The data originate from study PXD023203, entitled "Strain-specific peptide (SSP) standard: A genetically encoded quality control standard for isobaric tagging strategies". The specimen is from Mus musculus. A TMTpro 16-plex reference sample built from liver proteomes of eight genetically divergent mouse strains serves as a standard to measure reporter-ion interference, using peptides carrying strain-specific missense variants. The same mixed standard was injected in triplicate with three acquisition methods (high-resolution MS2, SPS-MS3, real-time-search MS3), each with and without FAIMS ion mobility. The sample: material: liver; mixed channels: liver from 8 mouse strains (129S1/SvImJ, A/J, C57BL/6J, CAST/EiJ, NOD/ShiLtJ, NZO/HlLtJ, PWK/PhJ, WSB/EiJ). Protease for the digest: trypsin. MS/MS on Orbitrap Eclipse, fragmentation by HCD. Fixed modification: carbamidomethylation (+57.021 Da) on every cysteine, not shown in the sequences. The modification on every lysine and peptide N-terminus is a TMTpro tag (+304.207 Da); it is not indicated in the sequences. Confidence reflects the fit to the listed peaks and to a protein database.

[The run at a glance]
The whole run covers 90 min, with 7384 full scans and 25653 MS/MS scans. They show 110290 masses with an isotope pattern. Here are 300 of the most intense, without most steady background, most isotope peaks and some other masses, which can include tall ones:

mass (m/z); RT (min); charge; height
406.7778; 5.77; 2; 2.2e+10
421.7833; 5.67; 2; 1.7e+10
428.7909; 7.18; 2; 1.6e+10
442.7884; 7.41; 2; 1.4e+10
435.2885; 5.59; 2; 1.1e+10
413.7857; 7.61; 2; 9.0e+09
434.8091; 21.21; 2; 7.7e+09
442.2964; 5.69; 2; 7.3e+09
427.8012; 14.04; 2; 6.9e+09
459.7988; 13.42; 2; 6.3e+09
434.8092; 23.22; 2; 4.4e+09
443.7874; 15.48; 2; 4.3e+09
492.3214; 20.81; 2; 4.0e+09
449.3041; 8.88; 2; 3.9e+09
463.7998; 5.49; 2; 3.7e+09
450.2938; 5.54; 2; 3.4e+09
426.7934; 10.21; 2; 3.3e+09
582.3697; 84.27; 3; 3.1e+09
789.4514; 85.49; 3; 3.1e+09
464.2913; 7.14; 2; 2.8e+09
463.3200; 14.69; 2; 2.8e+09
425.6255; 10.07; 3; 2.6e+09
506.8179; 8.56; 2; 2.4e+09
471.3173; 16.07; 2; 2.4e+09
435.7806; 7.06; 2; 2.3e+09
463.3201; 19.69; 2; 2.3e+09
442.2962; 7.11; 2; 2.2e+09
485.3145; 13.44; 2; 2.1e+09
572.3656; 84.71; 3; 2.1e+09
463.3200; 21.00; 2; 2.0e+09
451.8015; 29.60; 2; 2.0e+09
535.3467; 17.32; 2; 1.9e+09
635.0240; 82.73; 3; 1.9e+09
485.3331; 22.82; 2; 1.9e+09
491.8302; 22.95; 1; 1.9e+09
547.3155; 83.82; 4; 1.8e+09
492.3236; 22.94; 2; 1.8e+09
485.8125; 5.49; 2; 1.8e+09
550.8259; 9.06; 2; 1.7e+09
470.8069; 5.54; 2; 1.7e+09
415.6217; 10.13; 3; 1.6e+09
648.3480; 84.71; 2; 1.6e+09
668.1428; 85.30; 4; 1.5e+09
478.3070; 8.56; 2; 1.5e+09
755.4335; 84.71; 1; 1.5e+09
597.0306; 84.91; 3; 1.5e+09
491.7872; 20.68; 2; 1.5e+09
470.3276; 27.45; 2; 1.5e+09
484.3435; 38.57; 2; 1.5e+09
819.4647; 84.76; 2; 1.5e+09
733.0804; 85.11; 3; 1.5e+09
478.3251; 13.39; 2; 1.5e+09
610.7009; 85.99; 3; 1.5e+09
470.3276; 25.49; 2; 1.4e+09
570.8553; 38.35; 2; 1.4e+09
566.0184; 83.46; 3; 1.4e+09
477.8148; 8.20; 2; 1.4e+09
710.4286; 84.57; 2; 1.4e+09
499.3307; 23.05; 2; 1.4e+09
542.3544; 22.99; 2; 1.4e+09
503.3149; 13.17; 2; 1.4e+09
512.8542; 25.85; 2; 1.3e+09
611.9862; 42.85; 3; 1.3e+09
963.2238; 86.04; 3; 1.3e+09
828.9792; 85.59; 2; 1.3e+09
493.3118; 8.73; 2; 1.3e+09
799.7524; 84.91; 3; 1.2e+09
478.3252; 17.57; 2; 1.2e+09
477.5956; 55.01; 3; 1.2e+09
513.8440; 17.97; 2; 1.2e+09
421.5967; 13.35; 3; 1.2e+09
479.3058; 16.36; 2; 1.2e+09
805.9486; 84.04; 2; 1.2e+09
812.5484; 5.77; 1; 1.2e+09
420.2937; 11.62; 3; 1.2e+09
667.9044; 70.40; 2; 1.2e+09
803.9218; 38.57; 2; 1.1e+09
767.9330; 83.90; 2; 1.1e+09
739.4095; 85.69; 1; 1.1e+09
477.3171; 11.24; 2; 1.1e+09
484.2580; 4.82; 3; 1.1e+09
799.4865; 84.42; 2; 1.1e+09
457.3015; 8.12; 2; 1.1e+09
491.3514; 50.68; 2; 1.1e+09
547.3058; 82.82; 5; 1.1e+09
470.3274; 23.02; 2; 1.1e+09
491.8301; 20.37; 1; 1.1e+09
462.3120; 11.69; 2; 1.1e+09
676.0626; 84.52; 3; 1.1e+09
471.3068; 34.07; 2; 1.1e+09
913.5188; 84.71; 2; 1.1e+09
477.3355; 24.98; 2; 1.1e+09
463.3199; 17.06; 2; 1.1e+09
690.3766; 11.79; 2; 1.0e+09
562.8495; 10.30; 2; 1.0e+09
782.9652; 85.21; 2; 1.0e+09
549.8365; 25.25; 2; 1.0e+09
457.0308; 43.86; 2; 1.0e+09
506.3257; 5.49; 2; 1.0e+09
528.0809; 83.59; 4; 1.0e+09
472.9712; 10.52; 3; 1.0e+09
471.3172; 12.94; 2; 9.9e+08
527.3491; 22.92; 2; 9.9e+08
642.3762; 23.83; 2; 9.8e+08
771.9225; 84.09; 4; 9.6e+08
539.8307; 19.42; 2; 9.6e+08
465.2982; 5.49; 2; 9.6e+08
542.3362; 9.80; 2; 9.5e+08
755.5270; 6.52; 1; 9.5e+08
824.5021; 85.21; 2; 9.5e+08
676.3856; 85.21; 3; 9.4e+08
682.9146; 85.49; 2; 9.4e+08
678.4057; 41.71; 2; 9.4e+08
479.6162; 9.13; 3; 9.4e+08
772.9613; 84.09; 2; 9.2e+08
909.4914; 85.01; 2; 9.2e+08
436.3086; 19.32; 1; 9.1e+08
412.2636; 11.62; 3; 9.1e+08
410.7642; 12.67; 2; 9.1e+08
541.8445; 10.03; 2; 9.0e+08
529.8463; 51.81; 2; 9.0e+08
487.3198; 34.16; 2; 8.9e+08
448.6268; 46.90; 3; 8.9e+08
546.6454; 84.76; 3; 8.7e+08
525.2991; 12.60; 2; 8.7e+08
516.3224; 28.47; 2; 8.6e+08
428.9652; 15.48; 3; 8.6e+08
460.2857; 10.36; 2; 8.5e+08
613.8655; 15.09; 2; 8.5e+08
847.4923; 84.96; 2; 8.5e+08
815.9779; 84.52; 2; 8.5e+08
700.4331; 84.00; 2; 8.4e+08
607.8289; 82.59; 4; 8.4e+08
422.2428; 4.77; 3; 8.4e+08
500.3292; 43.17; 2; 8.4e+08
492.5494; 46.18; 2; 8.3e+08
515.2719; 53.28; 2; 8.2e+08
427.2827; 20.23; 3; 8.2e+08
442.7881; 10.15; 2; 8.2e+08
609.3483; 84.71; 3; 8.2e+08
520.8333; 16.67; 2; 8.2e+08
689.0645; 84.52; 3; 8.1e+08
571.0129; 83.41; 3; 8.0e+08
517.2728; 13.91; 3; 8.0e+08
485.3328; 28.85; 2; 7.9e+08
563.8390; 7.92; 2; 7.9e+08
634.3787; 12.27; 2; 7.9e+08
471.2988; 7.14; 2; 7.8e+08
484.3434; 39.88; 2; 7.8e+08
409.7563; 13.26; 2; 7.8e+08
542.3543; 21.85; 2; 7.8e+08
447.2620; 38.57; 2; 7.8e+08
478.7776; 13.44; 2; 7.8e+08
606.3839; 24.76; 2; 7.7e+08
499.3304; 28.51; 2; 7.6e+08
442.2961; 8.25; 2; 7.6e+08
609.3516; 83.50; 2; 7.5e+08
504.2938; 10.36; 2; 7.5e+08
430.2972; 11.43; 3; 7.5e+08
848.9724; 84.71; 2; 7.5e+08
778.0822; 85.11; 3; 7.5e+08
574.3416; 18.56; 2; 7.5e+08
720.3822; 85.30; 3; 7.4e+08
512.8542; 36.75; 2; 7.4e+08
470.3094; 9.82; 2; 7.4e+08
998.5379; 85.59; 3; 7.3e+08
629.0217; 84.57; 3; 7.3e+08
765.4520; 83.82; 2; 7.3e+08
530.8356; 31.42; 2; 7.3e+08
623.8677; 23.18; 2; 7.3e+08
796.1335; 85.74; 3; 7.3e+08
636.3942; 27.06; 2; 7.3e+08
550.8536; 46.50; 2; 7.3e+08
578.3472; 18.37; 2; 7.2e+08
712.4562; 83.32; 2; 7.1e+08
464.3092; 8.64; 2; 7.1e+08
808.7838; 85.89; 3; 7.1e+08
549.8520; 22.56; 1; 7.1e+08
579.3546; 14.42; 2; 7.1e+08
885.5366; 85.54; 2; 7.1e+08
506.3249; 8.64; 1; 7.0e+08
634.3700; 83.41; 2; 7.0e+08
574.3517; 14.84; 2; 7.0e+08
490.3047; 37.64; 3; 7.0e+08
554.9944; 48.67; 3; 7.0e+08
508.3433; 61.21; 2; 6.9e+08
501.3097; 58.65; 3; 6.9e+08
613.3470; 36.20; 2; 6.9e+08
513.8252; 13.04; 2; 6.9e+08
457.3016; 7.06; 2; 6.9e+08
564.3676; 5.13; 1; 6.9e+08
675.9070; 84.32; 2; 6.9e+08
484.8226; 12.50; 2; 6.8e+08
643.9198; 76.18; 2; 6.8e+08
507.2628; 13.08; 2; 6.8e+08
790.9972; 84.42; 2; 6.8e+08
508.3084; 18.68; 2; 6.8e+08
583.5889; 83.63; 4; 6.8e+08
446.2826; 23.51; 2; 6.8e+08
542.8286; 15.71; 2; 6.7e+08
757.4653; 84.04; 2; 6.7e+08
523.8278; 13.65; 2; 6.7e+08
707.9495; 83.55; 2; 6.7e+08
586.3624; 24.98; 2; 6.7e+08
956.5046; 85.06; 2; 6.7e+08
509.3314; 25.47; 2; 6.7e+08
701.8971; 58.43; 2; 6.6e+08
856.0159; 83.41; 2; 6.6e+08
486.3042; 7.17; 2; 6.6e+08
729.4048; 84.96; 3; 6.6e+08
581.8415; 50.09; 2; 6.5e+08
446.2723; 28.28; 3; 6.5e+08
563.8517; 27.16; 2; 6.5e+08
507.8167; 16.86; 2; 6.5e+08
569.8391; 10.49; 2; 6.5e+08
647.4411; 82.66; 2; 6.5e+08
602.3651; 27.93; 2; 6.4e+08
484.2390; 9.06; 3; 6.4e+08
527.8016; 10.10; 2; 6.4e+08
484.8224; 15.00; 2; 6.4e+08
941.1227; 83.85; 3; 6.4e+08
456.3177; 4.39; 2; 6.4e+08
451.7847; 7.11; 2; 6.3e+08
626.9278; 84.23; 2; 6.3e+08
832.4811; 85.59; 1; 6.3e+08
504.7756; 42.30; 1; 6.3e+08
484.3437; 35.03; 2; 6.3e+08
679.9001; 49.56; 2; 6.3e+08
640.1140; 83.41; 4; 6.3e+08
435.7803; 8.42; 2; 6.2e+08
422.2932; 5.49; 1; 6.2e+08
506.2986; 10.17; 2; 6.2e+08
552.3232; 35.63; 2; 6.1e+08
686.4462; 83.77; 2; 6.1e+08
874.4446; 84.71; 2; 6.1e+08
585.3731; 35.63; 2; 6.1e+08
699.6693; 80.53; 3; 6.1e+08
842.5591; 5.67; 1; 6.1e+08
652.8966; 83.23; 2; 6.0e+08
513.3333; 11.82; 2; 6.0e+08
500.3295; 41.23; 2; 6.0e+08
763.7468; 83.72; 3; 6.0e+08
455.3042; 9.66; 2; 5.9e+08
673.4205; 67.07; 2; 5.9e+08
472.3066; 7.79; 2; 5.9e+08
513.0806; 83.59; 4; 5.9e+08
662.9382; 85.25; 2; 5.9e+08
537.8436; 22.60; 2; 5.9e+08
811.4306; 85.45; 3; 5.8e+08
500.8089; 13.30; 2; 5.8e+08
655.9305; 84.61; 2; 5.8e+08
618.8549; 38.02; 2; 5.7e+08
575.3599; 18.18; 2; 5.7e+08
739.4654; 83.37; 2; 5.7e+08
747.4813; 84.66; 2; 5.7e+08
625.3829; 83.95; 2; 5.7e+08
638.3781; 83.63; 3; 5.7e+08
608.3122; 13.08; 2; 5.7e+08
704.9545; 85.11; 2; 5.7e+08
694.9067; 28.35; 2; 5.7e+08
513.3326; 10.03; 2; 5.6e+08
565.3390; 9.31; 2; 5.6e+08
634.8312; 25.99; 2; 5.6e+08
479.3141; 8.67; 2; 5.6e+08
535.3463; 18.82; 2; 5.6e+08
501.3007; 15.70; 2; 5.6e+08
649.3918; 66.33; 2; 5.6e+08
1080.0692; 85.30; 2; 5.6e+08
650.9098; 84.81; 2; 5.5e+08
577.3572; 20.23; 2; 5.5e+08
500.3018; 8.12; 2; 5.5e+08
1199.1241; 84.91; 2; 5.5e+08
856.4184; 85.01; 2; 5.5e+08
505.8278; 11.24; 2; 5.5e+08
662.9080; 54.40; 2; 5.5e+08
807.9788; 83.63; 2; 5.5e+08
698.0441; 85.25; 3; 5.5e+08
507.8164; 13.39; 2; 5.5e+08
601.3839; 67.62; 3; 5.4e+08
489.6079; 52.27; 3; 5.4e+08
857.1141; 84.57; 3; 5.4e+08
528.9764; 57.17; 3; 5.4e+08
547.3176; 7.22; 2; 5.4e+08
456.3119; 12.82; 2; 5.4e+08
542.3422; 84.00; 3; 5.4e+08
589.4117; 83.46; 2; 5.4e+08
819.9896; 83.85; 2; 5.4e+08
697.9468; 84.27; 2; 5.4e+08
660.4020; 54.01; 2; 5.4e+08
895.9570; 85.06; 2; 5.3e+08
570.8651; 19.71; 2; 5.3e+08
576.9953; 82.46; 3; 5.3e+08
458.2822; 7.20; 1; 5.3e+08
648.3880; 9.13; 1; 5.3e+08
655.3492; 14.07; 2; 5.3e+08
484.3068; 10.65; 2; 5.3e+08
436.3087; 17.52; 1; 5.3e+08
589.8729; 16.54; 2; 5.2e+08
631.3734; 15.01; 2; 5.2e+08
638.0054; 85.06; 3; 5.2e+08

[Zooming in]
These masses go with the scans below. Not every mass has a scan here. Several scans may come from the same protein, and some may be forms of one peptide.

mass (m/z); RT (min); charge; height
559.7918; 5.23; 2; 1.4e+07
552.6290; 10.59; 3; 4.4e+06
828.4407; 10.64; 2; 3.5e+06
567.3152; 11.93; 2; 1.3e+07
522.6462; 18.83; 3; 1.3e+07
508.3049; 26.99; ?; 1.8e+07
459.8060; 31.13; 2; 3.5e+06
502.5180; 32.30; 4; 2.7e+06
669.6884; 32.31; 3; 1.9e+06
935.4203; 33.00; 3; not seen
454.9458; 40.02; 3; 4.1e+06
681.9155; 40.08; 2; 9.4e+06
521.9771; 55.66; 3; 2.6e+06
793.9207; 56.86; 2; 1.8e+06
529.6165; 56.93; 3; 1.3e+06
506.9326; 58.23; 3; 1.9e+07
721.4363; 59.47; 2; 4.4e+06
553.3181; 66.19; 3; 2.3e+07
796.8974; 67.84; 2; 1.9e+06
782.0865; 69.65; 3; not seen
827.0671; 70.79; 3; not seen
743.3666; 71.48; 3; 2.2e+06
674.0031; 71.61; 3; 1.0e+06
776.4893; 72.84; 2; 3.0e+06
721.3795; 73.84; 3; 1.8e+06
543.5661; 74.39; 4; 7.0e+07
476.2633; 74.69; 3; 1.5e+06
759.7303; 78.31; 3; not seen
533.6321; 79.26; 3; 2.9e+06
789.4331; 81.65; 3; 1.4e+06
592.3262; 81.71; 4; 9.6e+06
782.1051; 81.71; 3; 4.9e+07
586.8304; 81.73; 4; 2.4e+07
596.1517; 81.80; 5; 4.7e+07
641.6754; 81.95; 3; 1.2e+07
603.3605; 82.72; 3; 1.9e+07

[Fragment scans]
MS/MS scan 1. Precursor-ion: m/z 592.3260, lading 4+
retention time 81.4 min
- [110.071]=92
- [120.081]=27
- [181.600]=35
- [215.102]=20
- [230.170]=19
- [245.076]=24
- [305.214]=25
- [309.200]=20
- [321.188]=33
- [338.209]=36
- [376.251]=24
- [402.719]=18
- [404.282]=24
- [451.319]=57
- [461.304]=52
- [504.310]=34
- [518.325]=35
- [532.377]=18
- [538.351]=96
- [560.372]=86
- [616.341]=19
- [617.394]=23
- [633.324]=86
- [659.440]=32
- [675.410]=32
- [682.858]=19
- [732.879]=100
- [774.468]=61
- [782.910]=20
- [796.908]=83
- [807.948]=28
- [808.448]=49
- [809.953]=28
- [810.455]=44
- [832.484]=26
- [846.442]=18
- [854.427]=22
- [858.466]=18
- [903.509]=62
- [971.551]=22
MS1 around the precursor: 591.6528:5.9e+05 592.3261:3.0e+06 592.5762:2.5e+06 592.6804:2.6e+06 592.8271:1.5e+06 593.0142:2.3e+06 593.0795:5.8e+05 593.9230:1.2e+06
Marked peaks: 451.319 [y1 +K] | 538.351 [y2 +S] | 675.410 [y3 +H] | 338.209 [y3^2+] | 633.324 [y8^2+] | 682.858 [y9^2+ +V] | 796.908 [y11^2+ +EV] | 854.427 [y12^2+ +D] | 404.282 [b1 +V] | 461.304 [b2 +G] | 560.372 [b3 +V] | 659.440 [b4 +V] | 774.468 [b5 +D] | 903.509 [b6 +E] | 532.377 [a3] | 215.102 [VD internal] | 245.076 [DE internal] | 110.071 [imm(H)] | 305.214 [tag ion]
Potential peptides: {"VGVVDEVVPEDQVHSK with a sodium ion in place of a proton (+21.982 Da); the site is not settled": "90%"}
Protein: Enoyl-CoA delta isomerase 1, mitochondrial (Eci1, P42125)

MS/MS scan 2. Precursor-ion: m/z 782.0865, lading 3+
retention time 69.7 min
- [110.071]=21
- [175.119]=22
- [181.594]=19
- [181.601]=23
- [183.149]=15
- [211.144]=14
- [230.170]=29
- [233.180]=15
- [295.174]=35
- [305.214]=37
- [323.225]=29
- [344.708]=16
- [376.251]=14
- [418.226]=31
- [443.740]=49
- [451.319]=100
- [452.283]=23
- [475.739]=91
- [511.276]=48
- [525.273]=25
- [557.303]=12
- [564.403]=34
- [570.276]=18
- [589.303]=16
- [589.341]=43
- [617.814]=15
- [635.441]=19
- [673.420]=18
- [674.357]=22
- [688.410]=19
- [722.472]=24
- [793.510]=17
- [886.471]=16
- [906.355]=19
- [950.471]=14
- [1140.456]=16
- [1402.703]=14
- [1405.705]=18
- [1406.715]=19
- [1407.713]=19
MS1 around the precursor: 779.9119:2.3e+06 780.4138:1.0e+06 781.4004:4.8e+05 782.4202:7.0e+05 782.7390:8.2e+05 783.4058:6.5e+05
Marked peaks: 451.319 [y1 +K] | 564.403 [y2 +I] | 635.441 [y3 +A] | 722.472 [y4 +S] | 793.510 [y5 +A] | 452.283 [b1 +F] | 589.341 [b2 +H] | 295.174 [b2^2+] | 688.410 [b3 +V] | 344.708 [b3^2+] | 418.226 [b4^2+ +M[Oxidation]] | 950.471 [b5 +D] | 475.739 [b5^2+] | 525.273 [b6^2+ +V] | 589.303 [b7^2+ +Q] | 617.814 [b8^2+ +G] | 886.471 [b5-CH4SO] | 110.071 [imm(H)] | 305.214 [tag ion]
Potential peptides: {"FHVM[Oxidation]DVQGSTEASAIK": "99%"}
Protein: Protein disulfide-isomerase A4 (Pdia4, P08003)

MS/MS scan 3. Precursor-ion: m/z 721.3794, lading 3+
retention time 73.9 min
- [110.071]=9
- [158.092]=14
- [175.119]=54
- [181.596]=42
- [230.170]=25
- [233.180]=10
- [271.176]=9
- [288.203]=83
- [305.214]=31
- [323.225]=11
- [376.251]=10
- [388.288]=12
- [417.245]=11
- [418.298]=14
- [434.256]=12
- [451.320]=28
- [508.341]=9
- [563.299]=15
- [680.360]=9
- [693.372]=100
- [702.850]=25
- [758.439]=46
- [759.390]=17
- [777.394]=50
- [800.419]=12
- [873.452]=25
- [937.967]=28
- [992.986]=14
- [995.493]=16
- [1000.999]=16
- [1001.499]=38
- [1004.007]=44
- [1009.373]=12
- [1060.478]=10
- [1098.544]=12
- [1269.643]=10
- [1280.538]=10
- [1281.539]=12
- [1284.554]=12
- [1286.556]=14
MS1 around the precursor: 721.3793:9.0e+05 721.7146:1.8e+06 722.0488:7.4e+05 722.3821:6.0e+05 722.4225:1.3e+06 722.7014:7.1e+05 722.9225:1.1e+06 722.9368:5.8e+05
Marked peaks: 175.119 [y1 +R] | 288.203 [y2 +I] | 417.245 [y3 +E] | 758.439 [y6 +LVE] | 693.372 [y11^2+] | 800.419 [y13^2+ +VD] | 434.256 [b1 +E] | 563.299 [b2 +E] | 777.394 [b4 +VD] | 702.850 [b9^2+] | 759.390 [b10^2+ +L] | 937.967 [b13^2+ +VEE] | 158.092 [y1-NH3] | 271.176 [y2-NH3] | 1269.643 [y10-NH3] | 305.214 [tag ion]
Potential peptides: {"EEVDVQREDLVEEIR": "99%"}
Protein: Histidine--tRNA ligase, cytoplasmic (Hars1, Q8C2D1)

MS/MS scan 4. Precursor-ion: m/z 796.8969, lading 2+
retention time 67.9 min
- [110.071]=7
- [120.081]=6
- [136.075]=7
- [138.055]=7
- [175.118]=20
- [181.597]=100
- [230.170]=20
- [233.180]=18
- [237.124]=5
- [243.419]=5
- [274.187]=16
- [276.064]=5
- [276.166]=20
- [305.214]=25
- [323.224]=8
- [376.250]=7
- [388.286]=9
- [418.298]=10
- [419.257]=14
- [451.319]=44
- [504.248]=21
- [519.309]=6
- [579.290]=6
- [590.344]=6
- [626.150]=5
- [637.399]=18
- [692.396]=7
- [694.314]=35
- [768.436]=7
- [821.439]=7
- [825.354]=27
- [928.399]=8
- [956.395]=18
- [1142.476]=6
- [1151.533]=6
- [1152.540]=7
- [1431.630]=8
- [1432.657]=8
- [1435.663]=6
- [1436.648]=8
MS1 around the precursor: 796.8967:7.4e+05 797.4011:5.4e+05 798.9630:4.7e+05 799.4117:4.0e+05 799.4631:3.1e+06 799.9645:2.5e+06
Marked peaks: 451.319 [y1 +K] | 637.399 [y2 +W] | 768.436 [y3 +M] | 419.257 [b1 +N] | 579.290 [b2 +C] | 694.314 [b3 +D] | 825.354 [b4 +M] | 956.395 [b5 +M] | 1142.476 [b6 +W] | 928.399 [a5] | 305.214 [tag ion]
Potential peptides: {"NCDMMWK": "99%"}
Protein: Dihydropteridine reductase (Qdpr, Q8BVI4)

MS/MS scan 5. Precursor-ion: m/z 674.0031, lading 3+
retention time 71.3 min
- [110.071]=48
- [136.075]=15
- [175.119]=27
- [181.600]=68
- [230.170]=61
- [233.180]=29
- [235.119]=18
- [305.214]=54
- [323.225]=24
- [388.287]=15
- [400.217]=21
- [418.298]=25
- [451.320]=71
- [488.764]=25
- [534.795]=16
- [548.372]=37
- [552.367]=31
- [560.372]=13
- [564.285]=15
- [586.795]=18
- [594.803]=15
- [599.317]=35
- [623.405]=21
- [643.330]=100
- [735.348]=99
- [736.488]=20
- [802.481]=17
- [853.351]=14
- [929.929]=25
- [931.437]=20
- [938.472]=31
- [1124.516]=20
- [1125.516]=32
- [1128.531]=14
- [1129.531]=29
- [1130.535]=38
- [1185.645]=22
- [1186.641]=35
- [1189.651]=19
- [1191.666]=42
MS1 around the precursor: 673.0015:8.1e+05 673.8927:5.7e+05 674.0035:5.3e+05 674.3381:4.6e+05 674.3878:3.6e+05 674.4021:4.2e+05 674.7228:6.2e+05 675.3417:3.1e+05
Marked peaks: 451.320 [y1 +K] | 548.372 [y2 +P] | 594.803 [y8^2+] | 643.330 [y9^2+ +P] | 735.348 [b4] | 305.214 [tag ion]
Potential peptides: {"EGEDPPDGFMAPK and a sodium ion in place of a proton (+21.982 Da), position not fixed by the fragments": "40%", "none of these": "60%"}
Protein: Bifunctional 3'-phosphoadenosine 5'-phosphosulfate synthase 2 (Papss2, O88428), if the peptide is right

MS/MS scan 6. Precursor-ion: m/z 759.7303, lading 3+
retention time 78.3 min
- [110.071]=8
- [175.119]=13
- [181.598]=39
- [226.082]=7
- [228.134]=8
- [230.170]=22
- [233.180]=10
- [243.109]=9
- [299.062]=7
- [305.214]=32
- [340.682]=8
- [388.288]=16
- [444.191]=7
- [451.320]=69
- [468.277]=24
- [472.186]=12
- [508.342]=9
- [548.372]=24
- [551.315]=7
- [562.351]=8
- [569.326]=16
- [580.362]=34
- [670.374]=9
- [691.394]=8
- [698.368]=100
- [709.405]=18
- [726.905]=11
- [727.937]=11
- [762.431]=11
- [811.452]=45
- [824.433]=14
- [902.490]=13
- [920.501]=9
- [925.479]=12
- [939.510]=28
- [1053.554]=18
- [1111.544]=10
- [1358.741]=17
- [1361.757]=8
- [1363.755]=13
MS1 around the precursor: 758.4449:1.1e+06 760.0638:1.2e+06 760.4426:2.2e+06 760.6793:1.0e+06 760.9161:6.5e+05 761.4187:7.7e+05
Marked peaks: 451.320 [y1 +K] | 580.362 [y2 +E] | 709.405 [y3 +E] | 824.433 [y4 +D] | 925.479 [y5 +T] | 1111.544 [y7 +GE] | 468.277 [b1 +Y] | 569.326 [b2 +T] | 698.368 [b3 +E] | 811.452 [b4 +L] | 939.510 [b5 +Q] | 1053.554 [b6 +N] | 562.351 [y2-H2O] | 691.394 [y3-H2O] | 551.315 [b2-H2O] | 670.374 [a3] | 228.134 [NL internal] | 243.109 [QN internal] | 305.214 [tag ion]
Potential peptides: {"YTELQNLGETDEEK": "99%"}
Protein: Small ribosomal subunit protein mS23 (Mrps23, Q8VE22)

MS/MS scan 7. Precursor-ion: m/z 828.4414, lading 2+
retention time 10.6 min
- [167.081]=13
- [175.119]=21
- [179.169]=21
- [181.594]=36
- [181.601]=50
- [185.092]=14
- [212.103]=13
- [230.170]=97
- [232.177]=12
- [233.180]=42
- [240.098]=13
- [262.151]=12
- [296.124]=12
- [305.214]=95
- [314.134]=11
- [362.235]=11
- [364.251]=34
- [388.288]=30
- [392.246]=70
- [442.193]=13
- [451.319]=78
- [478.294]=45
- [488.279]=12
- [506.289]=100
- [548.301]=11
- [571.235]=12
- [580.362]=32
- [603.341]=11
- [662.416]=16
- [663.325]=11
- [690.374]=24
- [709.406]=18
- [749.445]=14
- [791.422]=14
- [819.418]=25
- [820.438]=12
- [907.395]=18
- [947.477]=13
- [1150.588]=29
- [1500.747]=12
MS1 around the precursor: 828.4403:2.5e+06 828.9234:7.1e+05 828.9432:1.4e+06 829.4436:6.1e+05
Marked peaks: 451.319 [y1 +K] | 580.362 [y2 +E] | 709.406 [y3 +E] | 1150.588 [y7] | 392.246 [b1 +S] | 506.289 [b2 +N] | 603.341 [b3 +P] | 690.374 [b4 +S] | 819.418 [b5 +E] | 947.477 [b6 +Q] | 820.438 [y4-NH3] | 488.279 [b2-H2O] | 364.251 [a1] | 478.294 [a2] | 791.422 [a5] | 167.081 [PS-H2O internal] | 185.092 [PS internal] | 212.103 [NP internal] | 296.124 [PSE-H2O internal] | 314.134 [PSE internal] | 442.193 [PSEQ internal] | 571.235 [PSEQE internal] | 305.214 [tag ion]
Potential peptides: {"SNPSEQEEK": "99%"}
Protein: DnaJ homolog subfamily C member 3 (Dnajc3, Q91YW3)

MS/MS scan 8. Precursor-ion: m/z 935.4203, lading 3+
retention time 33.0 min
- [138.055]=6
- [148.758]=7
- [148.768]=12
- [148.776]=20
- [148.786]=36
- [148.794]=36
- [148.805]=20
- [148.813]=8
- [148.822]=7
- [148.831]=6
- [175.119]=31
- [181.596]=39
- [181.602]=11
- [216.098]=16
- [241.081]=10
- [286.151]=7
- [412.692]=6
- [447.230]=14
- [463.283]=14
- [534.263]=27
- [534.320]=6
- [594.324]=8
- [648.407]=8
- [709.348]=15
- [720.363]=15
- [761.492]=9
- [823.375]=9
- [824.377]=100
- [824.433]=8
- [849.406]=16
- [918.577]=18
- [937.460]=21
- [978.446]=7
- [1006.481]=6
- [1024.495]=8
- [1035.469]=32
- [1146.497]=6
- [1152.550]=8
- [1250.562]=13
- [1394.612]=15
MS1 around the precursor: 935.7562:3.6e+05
Marked peaks: 175.119 [y1 +R] | 447.230 [y4 +GSQ] | 534.263 [y5 +S] | 720.363 [y7 +SV] | 849.406 [y8 +E] | 978.446 [y9 +E] | 1035.469 [y10 +G] | 1250.562 [y12 +SQ] | 1394.612 [y14 +GS] | 463.283 [b2 +GT] | 594.324 [b3 +M] | 709.348 [b4 +D] | 824.377 [b5 +D] | 937.460 [b6 +I] | 1024.495 [b7 +S] | 1152.550 [b8 +Q] | 286.151 [y2-NH3] | 1146.497 [y11-NH3] | 1006.481 [b7-H2O] | 216.098 [SQ internal]
Potential peptides: {"GTMDDISQEEGSSQGEESVSGSQR": "99%"}
Protein: Structural maintenance of chromosomes protein 1A (Smc1a, Q9CU62)

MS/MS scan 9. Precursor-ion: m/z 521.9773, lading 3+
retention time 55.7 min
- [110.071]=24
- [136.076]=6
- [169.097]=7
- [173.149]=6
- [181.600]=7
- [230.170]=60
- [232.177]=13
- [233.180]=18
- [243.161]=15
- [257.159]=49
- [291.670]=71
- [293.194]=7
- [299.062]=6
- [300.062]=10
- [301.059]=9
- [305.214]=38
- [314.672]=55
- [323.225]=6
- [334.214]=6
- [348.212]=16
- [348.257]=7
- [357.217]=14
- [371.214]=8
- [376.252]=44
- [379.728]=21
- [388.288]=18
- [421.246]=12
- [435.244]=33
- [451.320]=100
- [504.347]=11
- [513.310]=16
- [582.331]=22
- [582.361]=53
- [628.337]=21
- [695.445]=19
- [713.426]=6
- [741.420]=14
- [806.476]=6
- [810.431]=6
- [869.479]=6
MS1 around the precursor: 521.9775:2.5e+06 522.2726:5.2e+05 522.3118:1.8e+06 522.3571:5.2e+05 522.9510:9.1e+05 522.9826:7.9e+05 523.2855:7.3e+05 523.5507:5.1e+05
Marked peaks: 451.320 [y1 +K] | 582.361 [y2 +M] | 695.445 [y3 +I] | 376.252 [b1 +A] | 513.310 [b2 +H] | 257.159 [b2^2+] | 628.337 [b3 +S[Formyl]] | 314.672 [b3^2+] | 741.420 [b4 +I] | 371.214 [b4^2+] | 869.479 [b5 +Q] | 435.244 [b5^2+] | 806.476 [y4-NH3] | 348.257 [a1] | 713.426 [a4] | 110.071 [imm(H)] | 305.214 [tag ion]
Potential peptides: {"AHS[Formyl]IQIMK": "90%"}
Protein: Large ribosomal subunit protein eL20 (Rpl18a, P62717)

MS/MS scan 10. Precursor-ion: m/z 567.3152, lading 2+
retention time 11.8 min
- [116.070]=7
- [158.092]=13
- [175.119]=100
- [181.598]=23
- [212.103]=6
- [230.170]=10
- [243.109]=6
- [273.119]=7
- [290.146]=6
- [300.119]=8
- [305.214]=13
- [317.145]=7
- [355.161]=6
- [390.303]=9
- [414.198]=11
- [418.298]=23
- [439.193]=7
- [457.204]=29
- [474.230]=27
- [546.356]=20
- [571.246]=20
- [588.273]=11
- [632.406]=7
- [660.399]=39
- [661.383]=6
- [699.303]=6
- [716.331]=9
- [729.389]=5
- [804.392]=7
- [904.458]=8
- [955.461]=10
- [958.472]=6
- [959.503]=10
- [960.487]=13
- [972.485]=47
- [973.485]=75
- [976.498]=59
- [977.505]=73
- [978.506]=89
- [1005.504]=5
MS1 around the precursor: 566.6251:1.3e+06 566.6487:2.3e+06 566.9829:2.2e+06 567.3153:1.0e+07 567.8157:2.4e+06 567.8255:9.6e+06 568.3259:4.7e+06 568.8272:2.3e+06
Marked peaks: 175.119 [y1 +R] | 290.146 [y2 +D] | 474.230 [y4 +PS] | 588.273 [y5 +N] | 716.331 [y6 +Q] | 418.298 [b1 +L] | 546.356 [b2 +Q] | 660.399 [b3 +N] | 959.503 [b6 +PSD] | 158.092 [y1-NH3] | 273.119 [y2-NH3] | 457.204 [y4-NH3] | 571.246 [y5-NH3] | 699.303 [y6-NH3] | 390.303 [a1] | 632.406 [a3] | 300.119 [PSD internal] | 305.214 [tag ion]
Potential peptides: {"LQNPSDR": "99%"}
Protein: Vesicle-associated membrane protein-associated protein A (Vapa, Q9WV55)

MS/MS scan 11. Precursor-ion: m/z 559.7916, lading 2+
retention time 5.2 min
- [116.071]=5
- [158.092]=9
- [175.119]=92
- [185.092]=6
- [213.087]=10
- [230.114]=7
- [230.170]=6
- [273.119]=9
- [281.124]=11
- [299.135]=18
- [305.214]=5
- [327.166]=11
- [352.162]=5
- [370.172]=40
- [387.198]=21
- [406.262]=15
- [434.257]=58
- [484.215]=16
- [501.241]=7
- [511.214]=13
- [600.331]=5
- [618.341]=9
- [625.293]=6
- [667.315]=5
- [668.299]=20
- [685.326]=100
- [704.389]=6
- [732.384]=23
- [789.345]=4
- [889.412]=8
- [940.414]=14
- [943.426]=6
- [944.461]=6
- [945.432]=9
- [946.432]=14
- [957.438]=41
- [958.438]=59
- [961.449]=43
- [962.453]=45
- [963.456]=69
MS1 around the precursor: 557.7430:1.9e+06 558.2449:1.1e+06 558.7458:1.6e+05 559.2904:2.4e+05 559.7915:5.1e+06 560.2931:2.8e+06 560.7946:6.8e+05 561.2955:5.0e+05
Marked peaks: 175.119 [y1 +R] | 387.198 [y3 +PD] | 501.241 [y4 +N] | 685.326 [y6 +PS] | 434.257 [b1 +E] | 618.341 [b3 +PS] | 732.384 [b4 +N] | 944.461 [b6 +PD] | 158.092 [y1-NH3] | 273.119 [y2-NH3] | 370.172 [y3-NH3] | 484.215 [y4-NH3] | 667.315 [y6-H2O] | 668.299 [y6-NH3] | 600.331 [b3-H2O] | 406.262 [a1] | 704.389 [a4] | 185.092 [PS internal] | 213.087 [PD internal] | 281.124 [PSN-H2O internal] | 299.135 [PSN internal] | 511.214 [PSNPD internal] | 305.214 [tag ion]
Potential peptides: {"EPSNPDR": "98%"}
Protein: Eukaryotic translation initiation factor 4B (Eif4b, Q8BGD9)

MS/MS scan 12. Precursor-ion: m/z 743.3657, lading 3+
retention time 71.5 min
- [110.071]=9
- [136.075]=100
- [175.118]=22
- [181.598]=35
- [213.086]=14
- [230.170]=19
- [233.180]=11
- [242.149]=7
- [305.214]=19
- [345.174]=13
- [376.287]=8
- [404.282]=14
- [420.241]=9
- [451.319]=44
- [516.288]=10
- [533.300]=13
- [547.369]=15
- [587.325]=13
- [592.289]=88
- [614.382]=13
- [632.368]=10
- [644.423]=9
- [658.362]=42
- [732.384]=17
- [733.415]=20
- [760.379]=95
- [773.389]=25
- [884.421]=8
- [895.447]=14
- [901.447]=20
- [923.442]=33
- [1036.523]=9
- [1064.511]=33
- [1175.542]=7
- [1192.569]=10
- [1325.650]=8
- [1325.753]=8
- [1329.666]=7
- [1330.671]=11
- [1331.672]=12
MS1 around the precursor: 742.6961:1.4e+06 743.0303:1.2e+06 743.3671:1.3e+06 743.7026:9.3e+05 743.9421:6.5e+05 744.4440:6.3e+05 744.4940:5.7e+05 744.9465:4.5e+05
Marked peaks: 175.118 [y1 +R] | 516.288 [y4 +NNL] | 587.325 [y5 +A] | 658.362 [y6 +A] | 773.389 [y7 +D] | 901.447 [y8 +Q] | 1064.511 [y9 +Y] | 1192.569 [y10 +Q] | 420.241 [b1 +D] | 592.289 [b3 +GD] | 760.379 [b5 +PA] | 923.442 [b6 +Y] | 1036.523 [b7 +L] | 884.421 [y8-NH3] | 1175.542 [y10-NH3] | 732.384 [a5] | 895.447 [a6] | 213.086 [DP internal] | 242.149 [LQ internal] | 136.075 [imm(Y)] | 305.214 [tag ion]
Potential peptides: {"DGDPAYLQYQDAANNLR": "99%"}
Protein: Protein disulfide-isomerase A4 (Pdia4, P08003)

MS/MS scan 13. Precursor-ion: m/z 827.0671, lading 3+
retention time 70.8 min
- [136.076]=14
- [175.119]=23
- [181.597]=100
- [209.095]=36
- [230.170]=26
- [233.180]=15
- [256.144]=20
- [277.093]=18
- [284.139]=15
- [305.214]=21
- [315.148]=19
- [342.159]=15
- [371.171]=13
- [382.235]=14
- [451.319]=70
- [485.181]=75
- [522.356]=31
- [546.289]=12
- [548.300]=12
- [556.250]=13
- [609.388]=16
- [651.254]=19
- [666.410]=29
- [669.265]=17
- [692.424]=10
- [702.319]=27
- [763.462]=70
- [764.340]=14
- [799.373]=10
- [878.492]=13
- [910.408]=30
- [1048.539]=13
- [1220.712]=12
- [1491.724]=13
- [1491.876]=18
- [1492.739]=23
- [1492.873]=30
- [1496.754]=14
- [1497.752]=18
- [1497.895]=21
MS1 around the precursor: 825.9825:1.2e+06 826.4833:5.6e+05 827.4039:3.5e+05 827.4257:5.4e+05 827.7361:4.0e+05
Marked peaks: none
Potential peptides: unassigned

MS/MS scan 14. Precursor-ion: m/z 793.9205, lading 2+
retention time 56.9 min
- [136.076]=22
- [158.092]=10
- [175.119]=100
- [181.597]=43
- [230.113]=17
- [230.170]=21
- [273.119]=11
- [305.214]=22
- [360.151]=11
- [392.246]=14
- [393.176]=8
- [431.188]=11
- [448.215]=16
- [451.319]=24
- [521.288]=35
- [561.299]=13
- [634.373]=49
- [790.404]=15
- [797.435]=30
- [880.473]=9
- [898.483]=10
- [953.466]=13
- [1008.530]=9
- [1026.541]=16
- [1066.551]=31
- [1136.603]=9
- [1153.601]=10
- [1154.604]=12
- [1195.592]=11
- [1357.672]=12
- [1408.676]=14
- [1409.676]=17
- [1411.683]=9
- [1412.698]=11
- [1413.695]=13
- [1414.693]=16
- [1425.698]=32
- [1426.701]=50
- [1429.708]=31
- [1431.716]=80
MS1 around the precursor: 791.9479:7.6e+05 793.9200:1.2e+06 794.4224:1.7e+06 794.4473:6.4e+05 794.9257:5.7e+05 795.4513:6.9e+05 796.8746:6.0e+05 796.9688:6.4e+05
Marked peaks: 175.119 [y1 +R] | 448.215 [y4 +ASD] | 561.299 [y5 +I] | 790.404 [y7 +TQ] | 953.466 [y8 +Y] | 1066.551 [y9 +L] | 1195.592 [y10 +E] | 392.246 [b1 +S] | 521.288 [b2 +E] | 634.373 [b3 +L] | 797.435 [b4 +Y] | 898.483 [b5 +T] | 1026.541 [b6 +Q] | 158.092 [y1-NH3] | 273.119 [y2-NH3] | 360.151 [y3-NH3] | 431.188 [y4-NH3] | 880.473 [b5-H2O] | 1008.530 [b6-H2O] | 230.113 [TQ internal] | 393.176 [YTQ internal] | 136.076 [imm(Y)] | 305.214 [tag ion]
Potential peptides: {"SELYTQIASDR": "99%"}
Protein: Peroxisomal succinyl-coenzyme A thioesterase (Acot4, Q8BWN8)

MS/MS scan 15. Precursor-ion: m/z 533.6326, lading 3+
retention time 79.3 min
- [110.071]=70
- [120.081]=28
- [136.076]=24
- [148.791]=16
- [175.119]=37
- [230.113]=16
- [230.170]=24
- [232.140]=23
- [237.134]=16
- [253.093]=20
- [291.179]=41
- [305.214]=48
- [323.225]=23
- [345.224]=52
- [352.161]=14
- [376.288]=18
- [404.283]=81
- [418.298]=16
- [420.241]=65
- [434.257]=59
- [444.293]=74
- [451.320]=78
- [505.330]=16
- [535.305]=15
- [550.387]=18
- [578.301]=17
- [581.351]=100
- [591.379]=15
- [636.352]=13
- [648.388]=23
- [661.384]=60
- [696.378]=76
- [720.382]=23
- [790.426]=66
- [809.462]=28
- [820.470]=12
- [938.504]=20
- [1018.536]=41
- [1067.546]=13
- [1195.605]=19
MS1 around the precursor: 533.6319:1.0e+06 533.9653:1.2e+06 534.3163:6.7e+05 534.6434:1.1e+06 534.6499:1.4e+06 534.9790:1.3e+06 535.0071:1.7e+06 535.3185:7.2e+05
Marked peaks: 175.119 [y1 +R] | 232.140 [y2 +G] | 345.224 [y3 +I] | 444.293 [y4 +V] | 581.351 [y5 +H] | 291.179 [y5^2+] | 696.378 [y6 +D] | 809.462 [y7 +I] | 938.504 [y8 +E] | 1067.546 [y9 +E] | 1195.605 [y10 +Q] | 404.283 [b1 +V] | 661.384 [b3 +QE] | 790.426 [b4 +E] | 1018.536 [b6 +ID] | 578.301 [b7^2+ +H] | 376.288 [a1] | 237.134 [HV internal] | 253.093 [DH internal] | 352.161 [DHV internal] | 110.071 [imm(H)] | 305.214 [tag ion]
Potential peptides: {"VQEEIDHVIGR": "99%"}
Protein: Cytochrome P450 2C39 (Cyp2c39, P56656)

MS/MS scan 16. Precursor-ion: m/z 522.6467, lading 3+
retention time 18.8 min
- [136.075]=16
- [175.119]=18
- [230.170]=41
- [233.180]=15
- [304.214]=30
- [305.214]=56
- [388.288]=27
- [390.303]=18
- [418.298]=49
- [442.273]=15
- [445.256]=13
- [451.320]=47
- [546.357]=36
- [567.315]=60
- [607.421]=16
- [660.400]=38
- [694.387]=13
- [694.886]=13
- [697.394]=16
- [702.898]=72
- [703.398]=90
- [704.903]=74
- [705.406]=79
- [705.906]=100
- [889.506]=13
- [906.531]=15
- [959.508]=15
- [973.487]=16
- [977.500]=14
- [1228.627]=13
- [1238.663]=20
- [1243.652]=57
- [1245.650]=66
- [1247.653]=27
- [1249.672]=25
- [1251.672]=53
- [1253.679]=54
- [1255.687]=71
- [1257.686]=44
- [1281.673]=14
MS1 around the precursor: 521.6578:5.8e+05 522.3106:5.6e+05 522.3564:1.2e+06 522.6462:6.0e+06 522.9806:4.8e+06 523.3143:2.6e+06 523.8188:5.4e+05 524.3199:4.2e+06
Compared with scan 10, this peptide measures about 432.30 Da heavier. Shared peaks include scan 10's b1, b2, b3 and b6. Moved by the same mass: that scan's y1 to 607.421 (y2 here), y4 to 906.531 (y5 here).
Marked peaks: 451.320 [y1 +K] | 607.421 [y2 +R] | 304.214 [y2^2+] | 906.531 [y5 +PSD] | 418.298 [b1 +L] | 546.357 [b2 +Q] | 660.400 [b3 +N] | 959.508 [b6 +PSD] | 889.506 [y5-NH3] | 445.256 [y5-NH3^2+] | 390.303 [a1] | 305.214 [tag ion]
Potential peptides: {"LQNPSDRK": "99%"}
Protein: Vesicle-associated membrane protein-associated protein A (Vapa, Q9WV55)

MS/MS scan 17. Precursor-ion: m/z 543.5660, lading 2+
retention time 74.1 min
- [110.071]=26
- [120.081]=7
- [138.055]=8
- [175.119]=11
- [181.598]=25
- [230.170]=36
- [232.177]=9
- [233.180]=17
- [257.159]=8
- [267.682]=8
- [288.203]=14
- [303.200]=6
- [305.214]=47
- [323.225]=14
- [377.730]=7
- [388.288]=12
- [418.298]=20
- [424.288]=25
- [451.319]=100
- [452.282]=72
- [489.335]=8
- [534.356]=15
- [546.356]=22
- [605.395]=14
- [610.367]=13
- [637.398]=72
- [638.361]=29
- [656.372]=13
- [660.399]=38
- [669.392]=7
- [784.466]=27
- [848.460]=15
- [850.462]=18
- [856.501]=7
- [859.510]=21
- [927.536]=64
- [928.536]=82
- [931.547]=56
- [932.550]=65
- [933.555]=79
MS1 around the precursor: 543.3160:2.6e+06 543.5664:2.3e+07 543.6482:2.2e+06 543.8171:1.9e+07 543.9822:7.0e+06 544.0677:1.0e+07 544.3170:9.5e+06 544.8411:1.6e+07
Marked peaks: none
Potential peptides: unknown

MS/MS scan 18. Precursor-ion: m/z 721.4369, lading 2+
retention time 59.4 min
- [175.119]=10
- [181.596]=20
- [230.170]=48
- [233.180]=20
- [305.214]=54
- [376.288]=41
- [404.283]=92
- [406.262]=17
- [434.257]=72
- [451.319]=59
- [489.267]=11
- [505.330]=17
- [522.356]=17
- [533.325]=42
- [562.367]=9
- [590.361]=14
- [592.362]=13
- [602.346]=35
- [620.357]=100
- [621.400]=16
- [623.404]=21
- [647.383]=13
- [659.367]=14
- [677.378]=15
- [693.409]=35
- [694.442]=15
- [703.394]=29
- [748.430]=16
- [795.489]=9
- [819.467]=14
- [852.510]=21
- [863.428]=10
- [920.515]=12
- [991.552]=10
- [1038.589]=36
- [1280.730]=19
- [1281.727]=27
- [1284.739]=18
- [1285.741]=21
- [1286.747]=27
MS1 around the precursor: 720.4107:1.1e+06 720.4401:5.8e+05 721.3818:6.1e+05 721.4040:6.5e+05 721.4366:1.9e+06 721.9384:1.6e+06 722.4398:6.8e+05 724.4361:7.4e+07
Marked peaks: 451.319 [y1 +K] | 522.356 [y2 +A] | 623.404 [y3 +T] | 694.442 [y4 +A] | 795.489 [y5 +T] | 852.510 [y6 +G] | 1038.589 [y7 +W] | 404.283 [b1 +V] | 590.361 [b2 +W] | 647.383 [b3 +G] | 748.430 [b4 +T] | 819.467 [b5 +A] | 920.515 [b6 +T] | 991.552 [b7 +A] | 505.330 [y2-NH3] | 376.288 [a1] | 562.367 [a2] | 305.214 [tag ion]
Potential peptides: {"VWGTATAK": "99%"}
Protein: Bifunctional 3'-phosphoadenosine 5'-phosphosulfate synthase 2 (Papss2, O88428)

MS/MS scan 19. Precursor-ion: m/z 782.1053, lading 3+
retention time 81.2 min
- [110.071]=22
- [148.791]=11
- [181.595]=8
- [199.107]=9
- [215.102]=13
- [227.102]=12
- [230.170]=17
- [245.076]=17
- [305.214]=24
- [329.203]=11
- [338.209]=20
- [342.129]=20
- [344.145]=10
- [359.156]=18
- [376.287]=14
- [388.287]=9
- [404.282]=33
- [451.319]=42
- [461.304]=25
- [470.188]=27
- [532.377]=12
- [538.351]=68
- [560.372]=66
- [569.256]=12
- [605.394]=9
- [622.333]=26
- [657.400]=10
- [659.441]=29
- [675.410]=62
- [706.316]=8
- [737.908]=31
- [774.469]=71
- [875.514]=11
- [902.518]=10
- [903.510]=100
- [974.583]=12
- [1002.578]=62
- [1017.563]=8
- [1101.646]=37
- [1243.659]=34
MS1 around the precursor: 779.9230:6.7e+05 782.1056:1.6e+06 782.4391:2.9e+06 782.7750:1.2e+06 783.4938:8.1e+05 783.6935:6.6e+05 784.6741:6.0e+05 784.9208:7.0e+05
Relative to scan 1, this peptide measures about 21.98 Da lighter. Shared peaks include scan 1's b3, b4, b5, b6, y1, y2, y3 and y3^2+. Shifted by that mass, divided by the ion's charge: scan 1's y8^2+ to 622.333.
Marked peaks: 451.319 [y1 +K] | 538.351 [y2 +S] | 675.410 [y3 +H] | 338.209 [y3^2+] | 1017.563 [y6 +DQV] | 1243.659 [y8 +PE] | 622.333 [y8^2+] | 404.282 [b1 +V] | 461.304 [b2 +G] | 560.372 [b3 +V] | 659.441 [b4 +V] | 774.469 [b5 +D] | 903.510 [b6 +E] | 1002.578 [b7 +V] | 1101.646 [b8 +V] | 657.400 [y3-H2O] | 329.203 [y3-H2O^2+] | 376.287 [a1] | 532.377 [a3] | 875.514 [a6] | 974.583 [a7] | 199.107 [PE-CO internal] | 215.102 [VD internal] | 227.102 [PE internal] | 245.076 [DE internal] | 342.129 [PED internal] | 344.145 [VDE internal] | 470.188 [PEDQ internal] | 569.256 [PEDQV internal] | 706.316 [PEDQVH internal] | 110.071 [imm(H)] | 305.214 [tag ion]
Potential peptides: {"VGVVDEVVPEDQVHSK": "99%"}
Protein: Enoyl-CoA delta isomerase 1, mitochondrial (Eci1, P42125)

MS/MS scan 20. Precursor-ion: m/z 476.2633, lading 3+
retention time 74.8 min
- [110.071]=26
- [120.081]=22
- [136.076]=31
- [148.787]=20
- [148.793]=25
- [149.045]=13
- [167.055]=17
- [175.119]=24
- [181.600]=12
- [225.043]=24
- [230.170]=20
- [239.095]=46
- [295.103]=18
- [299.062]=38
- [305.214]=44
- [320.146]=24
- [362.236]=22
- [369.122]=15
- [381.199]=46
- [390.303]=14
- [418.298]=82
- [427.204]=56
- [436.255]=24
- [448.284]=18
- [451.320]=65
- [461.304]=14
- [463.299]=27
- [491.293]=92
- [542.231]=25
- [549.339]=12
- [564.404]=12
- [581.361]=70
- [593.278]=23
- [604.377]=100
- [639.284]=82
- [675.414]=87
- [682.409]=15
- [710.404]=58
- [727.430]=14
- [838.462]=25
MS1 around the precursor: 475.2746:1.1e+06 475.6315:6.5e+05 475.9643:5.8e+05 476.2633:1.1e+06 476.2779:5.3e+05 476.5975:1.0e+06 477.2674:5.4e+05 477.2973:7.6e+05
Marked peaks: 175.119 [y1 +R] | 427.204 [y3 +HS[Formyl]] | 542.231 [y4 +D] | 639.284 [y5 +P] | 320.146 [y5^2+] | 491.293 [b1 +W] | 604.377 [b2 +L] | 675.414 [b3 +A] | 463.299 [a1] | 110.071 [imm(H)] | 305.214 [tag ion]
Potential peptides: {"WLAIPDHS[Formyl]R": "90%"}
Protein: Enoyl-CoA delta isomerase 1, mitochondrial (Eci1, P42125)

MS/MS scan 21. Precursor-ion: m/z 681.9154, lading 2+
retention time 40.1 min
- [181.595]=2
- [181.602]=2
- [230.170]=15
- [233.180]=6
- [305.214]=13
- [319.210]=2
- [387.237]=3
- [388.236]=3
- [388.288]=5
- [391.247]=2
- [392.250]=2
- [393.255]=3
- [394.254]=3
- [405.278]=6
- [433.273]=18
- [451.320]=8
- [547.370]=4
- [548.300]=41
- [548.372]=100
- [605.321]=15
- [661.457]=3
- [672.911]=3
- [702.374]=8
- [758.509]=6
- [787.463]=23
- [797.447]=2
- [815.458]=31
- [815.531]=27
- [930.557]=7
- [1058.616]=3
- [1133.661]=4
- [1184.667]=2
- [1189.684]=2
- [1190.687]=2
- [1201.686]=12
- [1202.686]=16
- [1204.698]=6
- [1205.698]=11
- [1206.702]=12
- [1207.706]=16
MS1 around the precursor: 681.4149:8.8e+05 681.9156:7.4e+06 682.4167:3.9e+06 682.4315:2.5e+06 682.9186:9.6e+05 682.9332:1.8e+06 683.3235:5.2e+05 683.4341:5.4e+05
Marked peaks: 451.320 [y1 +K] | 548.372 [y2 +P] | 661.457 [y3 +L] | 758.509 [y4 +P] | 815.531 [y5 +G] | 930.557 [y6 +D] | 433.273 [b1 +Q] | 548.300 [b2 +D] | 605.321 [b3 +G] | 702.374 [b4 +P] | 815.458 [b5 +L] | 797.447 [b5-H2O] | 405.278 [a1] | 787.463 [a5] | 672.911 [prec-H2O^2+] | 305.214 [tag ion]
Potential peptides: {"QDGPLPK": "99%"}
Protein: Vesicle-associated membrane protein-associated protein A (Vapa, Q9WV55)

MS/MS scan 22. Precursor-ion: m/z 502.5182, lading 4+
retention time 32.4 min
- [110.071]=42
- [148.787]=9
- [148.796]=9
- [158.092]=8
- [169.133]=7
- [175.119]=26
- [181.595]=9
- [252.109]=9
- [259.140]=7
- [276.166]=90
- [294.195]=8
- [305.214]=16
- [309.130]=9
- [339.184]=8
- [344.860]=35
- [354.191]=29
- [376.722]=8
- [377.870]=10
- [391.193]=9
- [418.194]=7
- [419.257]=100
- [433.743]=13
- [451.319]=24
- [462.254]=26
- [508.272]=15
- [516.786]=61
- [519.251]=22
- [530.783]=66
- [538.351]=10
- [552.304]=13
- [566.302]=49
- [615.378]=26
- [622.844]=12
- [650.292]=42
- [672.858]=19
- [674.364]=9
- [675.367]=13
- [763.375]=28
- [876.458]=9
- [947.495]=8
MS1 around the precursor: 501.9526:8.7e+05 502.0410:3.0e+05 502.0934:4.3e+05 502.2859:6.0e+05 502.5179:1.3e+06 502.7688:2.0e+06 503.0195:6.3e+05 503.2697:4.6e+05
Marked peaks: 175.119 [y1 +R] | 276.166 [y2 +T] | 391.193 [y3 +D] | 519.251 [y4 +Q] | 650.292 [y5 +M] | 763.375 [y6 +L] | 876.458 [y7 +L] | 947.495 [y8 +A] | 419.257 [b1 +N] | 615.378 [b3 +PV] | 376.722 [b4^2+ +H] | 433.743 [b5^2+ +N] | 462.254 [b6^2+ +G] | 530.783 [b7^2+ +H] | 354.191 [b7^3+] | 566.302 [b8^2+ +A] | 377.870 [b8^3+] | 622.844 [b9^2+ +L] | 158.092 [y1-NH3] | 259.140 [y2-NH3] | 252.109 [HN internal] | 309.130 [HNG internal] | 110.071 [imm(H)] | 305.214 [tag ion]
Potential peptides: {"NPVHNGHALLMQDTR": "99%"}
Protein: Bifunctional 3'-phosphoadenosine 5'-phosphosulfate synthase 2 (Papss2, O88428)

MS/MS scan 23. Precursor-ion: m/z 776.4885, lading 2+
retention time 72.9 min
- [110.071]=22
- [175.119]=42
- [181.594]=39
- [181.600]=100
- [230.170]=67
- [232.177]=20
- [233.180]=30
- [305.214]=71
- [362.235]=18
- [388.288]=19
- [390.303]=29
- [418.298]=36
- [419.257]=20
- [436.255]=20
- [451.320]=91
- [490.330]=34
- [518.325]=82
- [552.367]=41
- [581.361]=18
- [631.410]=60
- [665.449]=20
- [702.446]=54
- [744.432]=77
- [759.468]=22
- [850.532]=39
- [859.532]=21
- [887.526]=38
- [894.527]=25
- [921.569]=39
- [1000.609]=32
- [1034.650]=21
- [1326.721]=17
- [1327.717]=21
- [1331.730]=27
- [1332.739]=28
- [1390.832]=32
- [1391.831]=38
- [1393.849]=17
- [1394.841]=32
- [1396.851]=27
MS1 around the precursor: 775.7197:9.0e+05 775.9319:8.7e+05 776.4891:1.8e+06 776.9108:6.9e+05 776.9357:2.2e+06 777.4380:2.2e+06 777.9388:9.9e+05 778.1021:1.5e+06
Marked peaks: 451.320 [y1 +K] | 552.367 [y2 +T] | 665.449 [y3 +L] | 850.532 [y5 +GQ] | 921.569 [y6 +A] | 1034.650 [y7 +L] | 362.235 [b1 +G] | 419.257 [b2 +G] | 518.325 [b3 +V] | 631.410 [b4 +L] | 702.446 [b5 +A] | 759.468 [b6 +G] | 887.526 [b7 +Q] | 1000.609 [b8 +L] | 490.330 [a3] | 859.532 [a7] | 305.214 [tag ion]
Potential peptides: {"GGVLAGQLTK": "99%"}
Protein: Lysophosphatidic acid phosphatase type 6 (Acp6, Q8BP40)

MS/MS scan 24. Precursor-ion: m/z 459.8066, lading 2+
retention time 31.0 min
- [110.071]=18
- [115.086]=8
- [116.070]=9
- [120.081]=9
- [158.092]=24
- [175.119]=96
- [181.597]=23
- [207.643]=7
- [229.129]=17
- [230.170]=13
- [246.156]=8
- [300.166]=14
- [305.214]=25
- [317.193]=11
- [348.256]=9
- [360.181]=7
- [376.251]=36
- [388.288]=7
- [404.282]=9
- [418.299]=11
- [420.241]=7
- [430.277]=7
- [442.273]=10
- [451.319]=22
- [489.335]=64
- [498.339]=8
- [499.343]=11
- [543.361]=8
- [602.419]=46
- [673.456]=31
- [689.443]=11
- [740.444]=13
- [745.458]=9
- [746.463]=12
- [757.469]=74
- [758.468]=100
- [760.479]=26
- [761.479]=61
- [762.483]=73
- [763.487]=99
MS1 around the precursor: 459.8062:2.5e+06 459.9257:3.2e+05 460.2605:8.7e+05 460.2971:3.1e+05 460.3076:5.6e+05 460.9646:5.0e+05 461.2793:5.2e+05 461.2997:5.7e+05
Marked peaks: none
Potential peptides: unassigned

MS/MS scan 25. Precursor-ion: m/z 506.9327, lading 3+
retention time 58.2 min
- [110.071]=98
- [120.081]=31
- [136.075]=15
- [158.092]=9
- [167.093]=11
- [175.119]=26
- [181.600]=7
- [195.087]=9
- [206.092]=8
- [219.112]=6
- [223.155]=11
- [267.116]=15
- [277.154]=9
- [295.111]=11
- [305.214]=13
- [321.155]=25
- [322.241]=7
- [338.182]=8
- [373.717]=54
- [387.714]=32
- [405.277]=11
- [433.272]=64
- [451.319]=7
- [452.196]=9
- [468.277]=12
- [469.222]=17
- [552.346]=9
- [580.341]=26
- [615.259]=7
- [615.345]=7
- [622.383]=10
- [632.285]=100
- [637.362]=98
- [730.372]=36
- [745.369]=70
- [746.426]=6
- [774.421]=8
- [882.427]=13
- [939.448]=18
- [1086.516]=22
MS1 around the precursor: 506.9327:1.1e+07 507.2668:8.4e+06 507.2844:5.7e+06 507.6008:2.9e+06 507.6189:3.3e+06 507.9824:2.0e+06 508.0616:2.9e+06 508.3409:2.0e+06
Marked peaks: 175.119 [y1 +R] | 338.182 [y2 +Y] | 469.222 [y3 +M] | 632.285 [y4 +Y] | 745.369 [y5 +I] | 882.427 [y6 +H] | 939.448 [y7 +G] | 1086.516 [y8 +F] | 433.272 [b1 +Q] | 580.341 [b2 +F] | 637.362 [b3 +G] | 774.421 [b4 +H] | 387.714 [b4^2+] | 158.092 [y1-NH3] | 321.155 [y2-NH3] | 452.196 [y3-NH3] | 615.259 [y4-NH3] | 405.277 [a1] | 552.346 [a2] | 746.426 [a4] | 167.093 [GH-CO internal] | 195.087 [GH internal] | 267.116 [YM-CO internal] | 277.154 [IY internal] | 295.111 [YM internal] | 110.071 [imm(H)] | 120.081 [imm(F)] | 136.075 [imm(Y)] | 305.214 [tag ion]
Potential peptides: {"QFGHIYMYR": "99%"}
Protein: Urocanate hydratase (Uroc1, Q8VC12)

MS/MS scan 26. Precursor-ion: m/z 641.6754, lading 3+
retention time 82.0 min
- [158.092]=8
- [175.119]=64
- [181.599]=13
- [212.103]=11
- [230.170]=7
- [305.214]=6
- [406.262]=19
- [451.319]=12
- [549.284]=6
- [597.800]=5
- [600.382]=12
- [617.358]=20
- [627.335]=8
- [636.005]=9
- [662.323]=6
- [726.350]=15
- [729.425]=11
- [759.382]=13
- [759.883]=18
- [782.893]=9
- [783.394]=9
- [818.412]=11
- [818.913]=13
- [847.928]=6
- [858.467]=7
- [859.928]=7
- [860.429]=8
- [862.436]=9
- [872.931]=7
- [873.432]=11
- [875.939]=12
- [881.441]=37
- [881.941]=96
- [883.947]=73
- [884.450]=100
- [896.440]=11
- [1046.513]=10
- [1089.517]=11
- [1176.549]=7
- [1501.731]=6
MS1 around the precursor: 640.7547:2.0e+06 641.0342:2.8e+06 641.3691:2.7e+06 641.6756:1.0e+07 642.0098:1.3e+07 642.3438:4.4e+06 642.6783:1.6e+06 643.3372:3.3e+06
Marked peaks: 175.119 [y1 +R] | 600.382 [y5] | 729.425 [y6 +E] | 858.467 [y7 +E] | 759.382 [y13^2+] | 406.262 [b1 +T] | 617.358 [b3 +PN] | 158.092 [y1-NH3] | 1089.517 [y9-NH3] | 1176.549 [y10-NH3] | 636.005 [prec-NH3^3+] | 305.214 [tag ion] | 759.883 [y13^2+ isotope]
Potential peptides: {"TPNLSPEEEQLALR and a sodium ion in place of a proton (+21.982 Da), position not fixed by the fragments": "40%", "none of these": "60%"}
Protein: Urocanate hydratase (Uroc1, Q8VC12), if the peptide is right

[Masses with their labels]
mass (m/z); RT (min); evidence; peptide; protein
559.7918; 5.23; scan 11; EPSNPDR; Eif4b
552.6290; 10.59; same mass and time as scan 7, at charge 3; SNPSEQEEK; Dnajc3
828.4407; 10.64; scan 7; SNPSEQEEK; Dnajc3
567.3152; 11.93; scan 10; LQNPSDR; Vapa
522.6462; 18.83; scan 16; LQNPSDRK; Vapa
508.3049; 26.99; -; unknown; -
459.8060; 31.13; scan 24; unknown; -
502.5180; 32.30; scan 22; NPVHNGHALLMQDTR; Papss2
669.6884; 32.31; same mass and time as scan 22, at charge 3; NPVHNGHALLMQDTR; Papss2
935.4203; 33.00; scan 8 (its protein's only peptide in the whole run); GTMDDISQEEGSSQGEESVSGSQR; Smc1a (rests on one peptide)
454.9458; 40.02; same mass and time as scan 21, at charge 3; QDGPLPK; Vapa
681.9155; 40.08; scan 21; QDGPLPK; Vapa
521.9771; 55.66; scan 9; AHS[Formyl]IQIMK; Rpl18a
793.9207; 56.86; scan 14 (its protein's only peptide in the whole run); SELYTQIASDR; Acot4 (rests on one peptide)
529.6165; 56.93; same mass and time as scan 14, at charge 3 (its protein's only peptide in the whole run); SELYTQIASDR; Acot4 (rests on one peptide)
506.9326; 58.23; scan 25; QFGHIYMYR; Uroc1
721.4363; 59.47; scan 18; VWGTATAK; Papss2
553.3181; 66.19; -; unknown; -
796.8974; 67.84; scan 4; NCDMMWK; Qdpr
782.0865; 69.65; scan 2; FHVM[Oxidation]DVQGSTEASAIK; Pdia4
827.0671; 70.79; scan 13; unknown; -
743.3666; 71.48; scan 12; DGDPAYLQYQDAANNLR; Pdia4
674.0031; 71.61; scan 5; EGEDPPDGFMAPK with a sodium ion in place of a proton (+21.982 Da); the site is not settled (only a guess); Papss2, if the peptide is right
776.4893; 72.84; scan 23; GGVLAGQLTK; Acp6
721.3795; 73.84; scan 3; EEVDVQREDLVEEIR; Hars1
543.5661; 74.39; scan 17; unknown; -
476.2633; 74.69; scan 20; WLAIPDHS[Formyl]R; Eci1
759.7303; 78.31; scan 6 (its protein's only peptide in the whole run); YTELQNLGETDEEK; Mrps23 (rests on one peptide)
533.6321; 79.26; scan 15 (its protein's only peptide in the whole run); VQEEIDHVIGR; Cyp2c39 (rests on one peptide)
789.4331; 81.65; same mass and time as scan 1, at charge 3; VGVVDEVVPEDQVHSK and a sodium ion in place of a proton (+21.982 Da), position not fixed by the fragments; Eci1
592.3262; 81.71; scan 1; VGVVDEVVPEDQVHSK plus a sodium ion in place of a proton (+21.982 Da), site not determined; Eci1
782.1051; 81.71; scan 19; VGVVDEVVPEDQVHSK; Eci1
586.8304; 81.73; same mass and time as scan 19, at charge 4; VGVVDEVVPEDQVHSK; Eci1
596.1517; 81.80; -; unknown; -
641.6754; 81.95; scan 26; TPNLSPEEEQLALR with a sodium ion in place of a proton (+21.982 Da); the site is not settled (only a guess); Uroc1, if the peptide is right
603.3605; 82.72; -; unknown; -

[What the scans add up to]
- Scans 1, 19 and 20: 2 peptides of Enoyl-CoA delta isomerase 1, mitochondrial (Eci1, P42125). These scans cover residues 207-222 and 230-238 of its 289 residues.
- Scans 2 and 12: 2 peptides of Protein disulfide-isomerase A4 (Pdia4, P08003). These scans cover residues 308-324 and 364-379 of its 638 residues.
- Scans 10, 16 and 21: 3 peptides of Vesicle-associated membrane protein-associated protein A (Vapa, Q9WV55). These scans cover residues 39-46 and 155-161 of its 249 residues.
- Scans 18 and 22: 2 peptides of Bifunctional 3'-phosphoadenosine 5'-phosphosulfate synthase 2 (Papss2, O88428). These scans cover residues 351-358 and 418-432 of its 621 residues. Scan 5 may belong here too.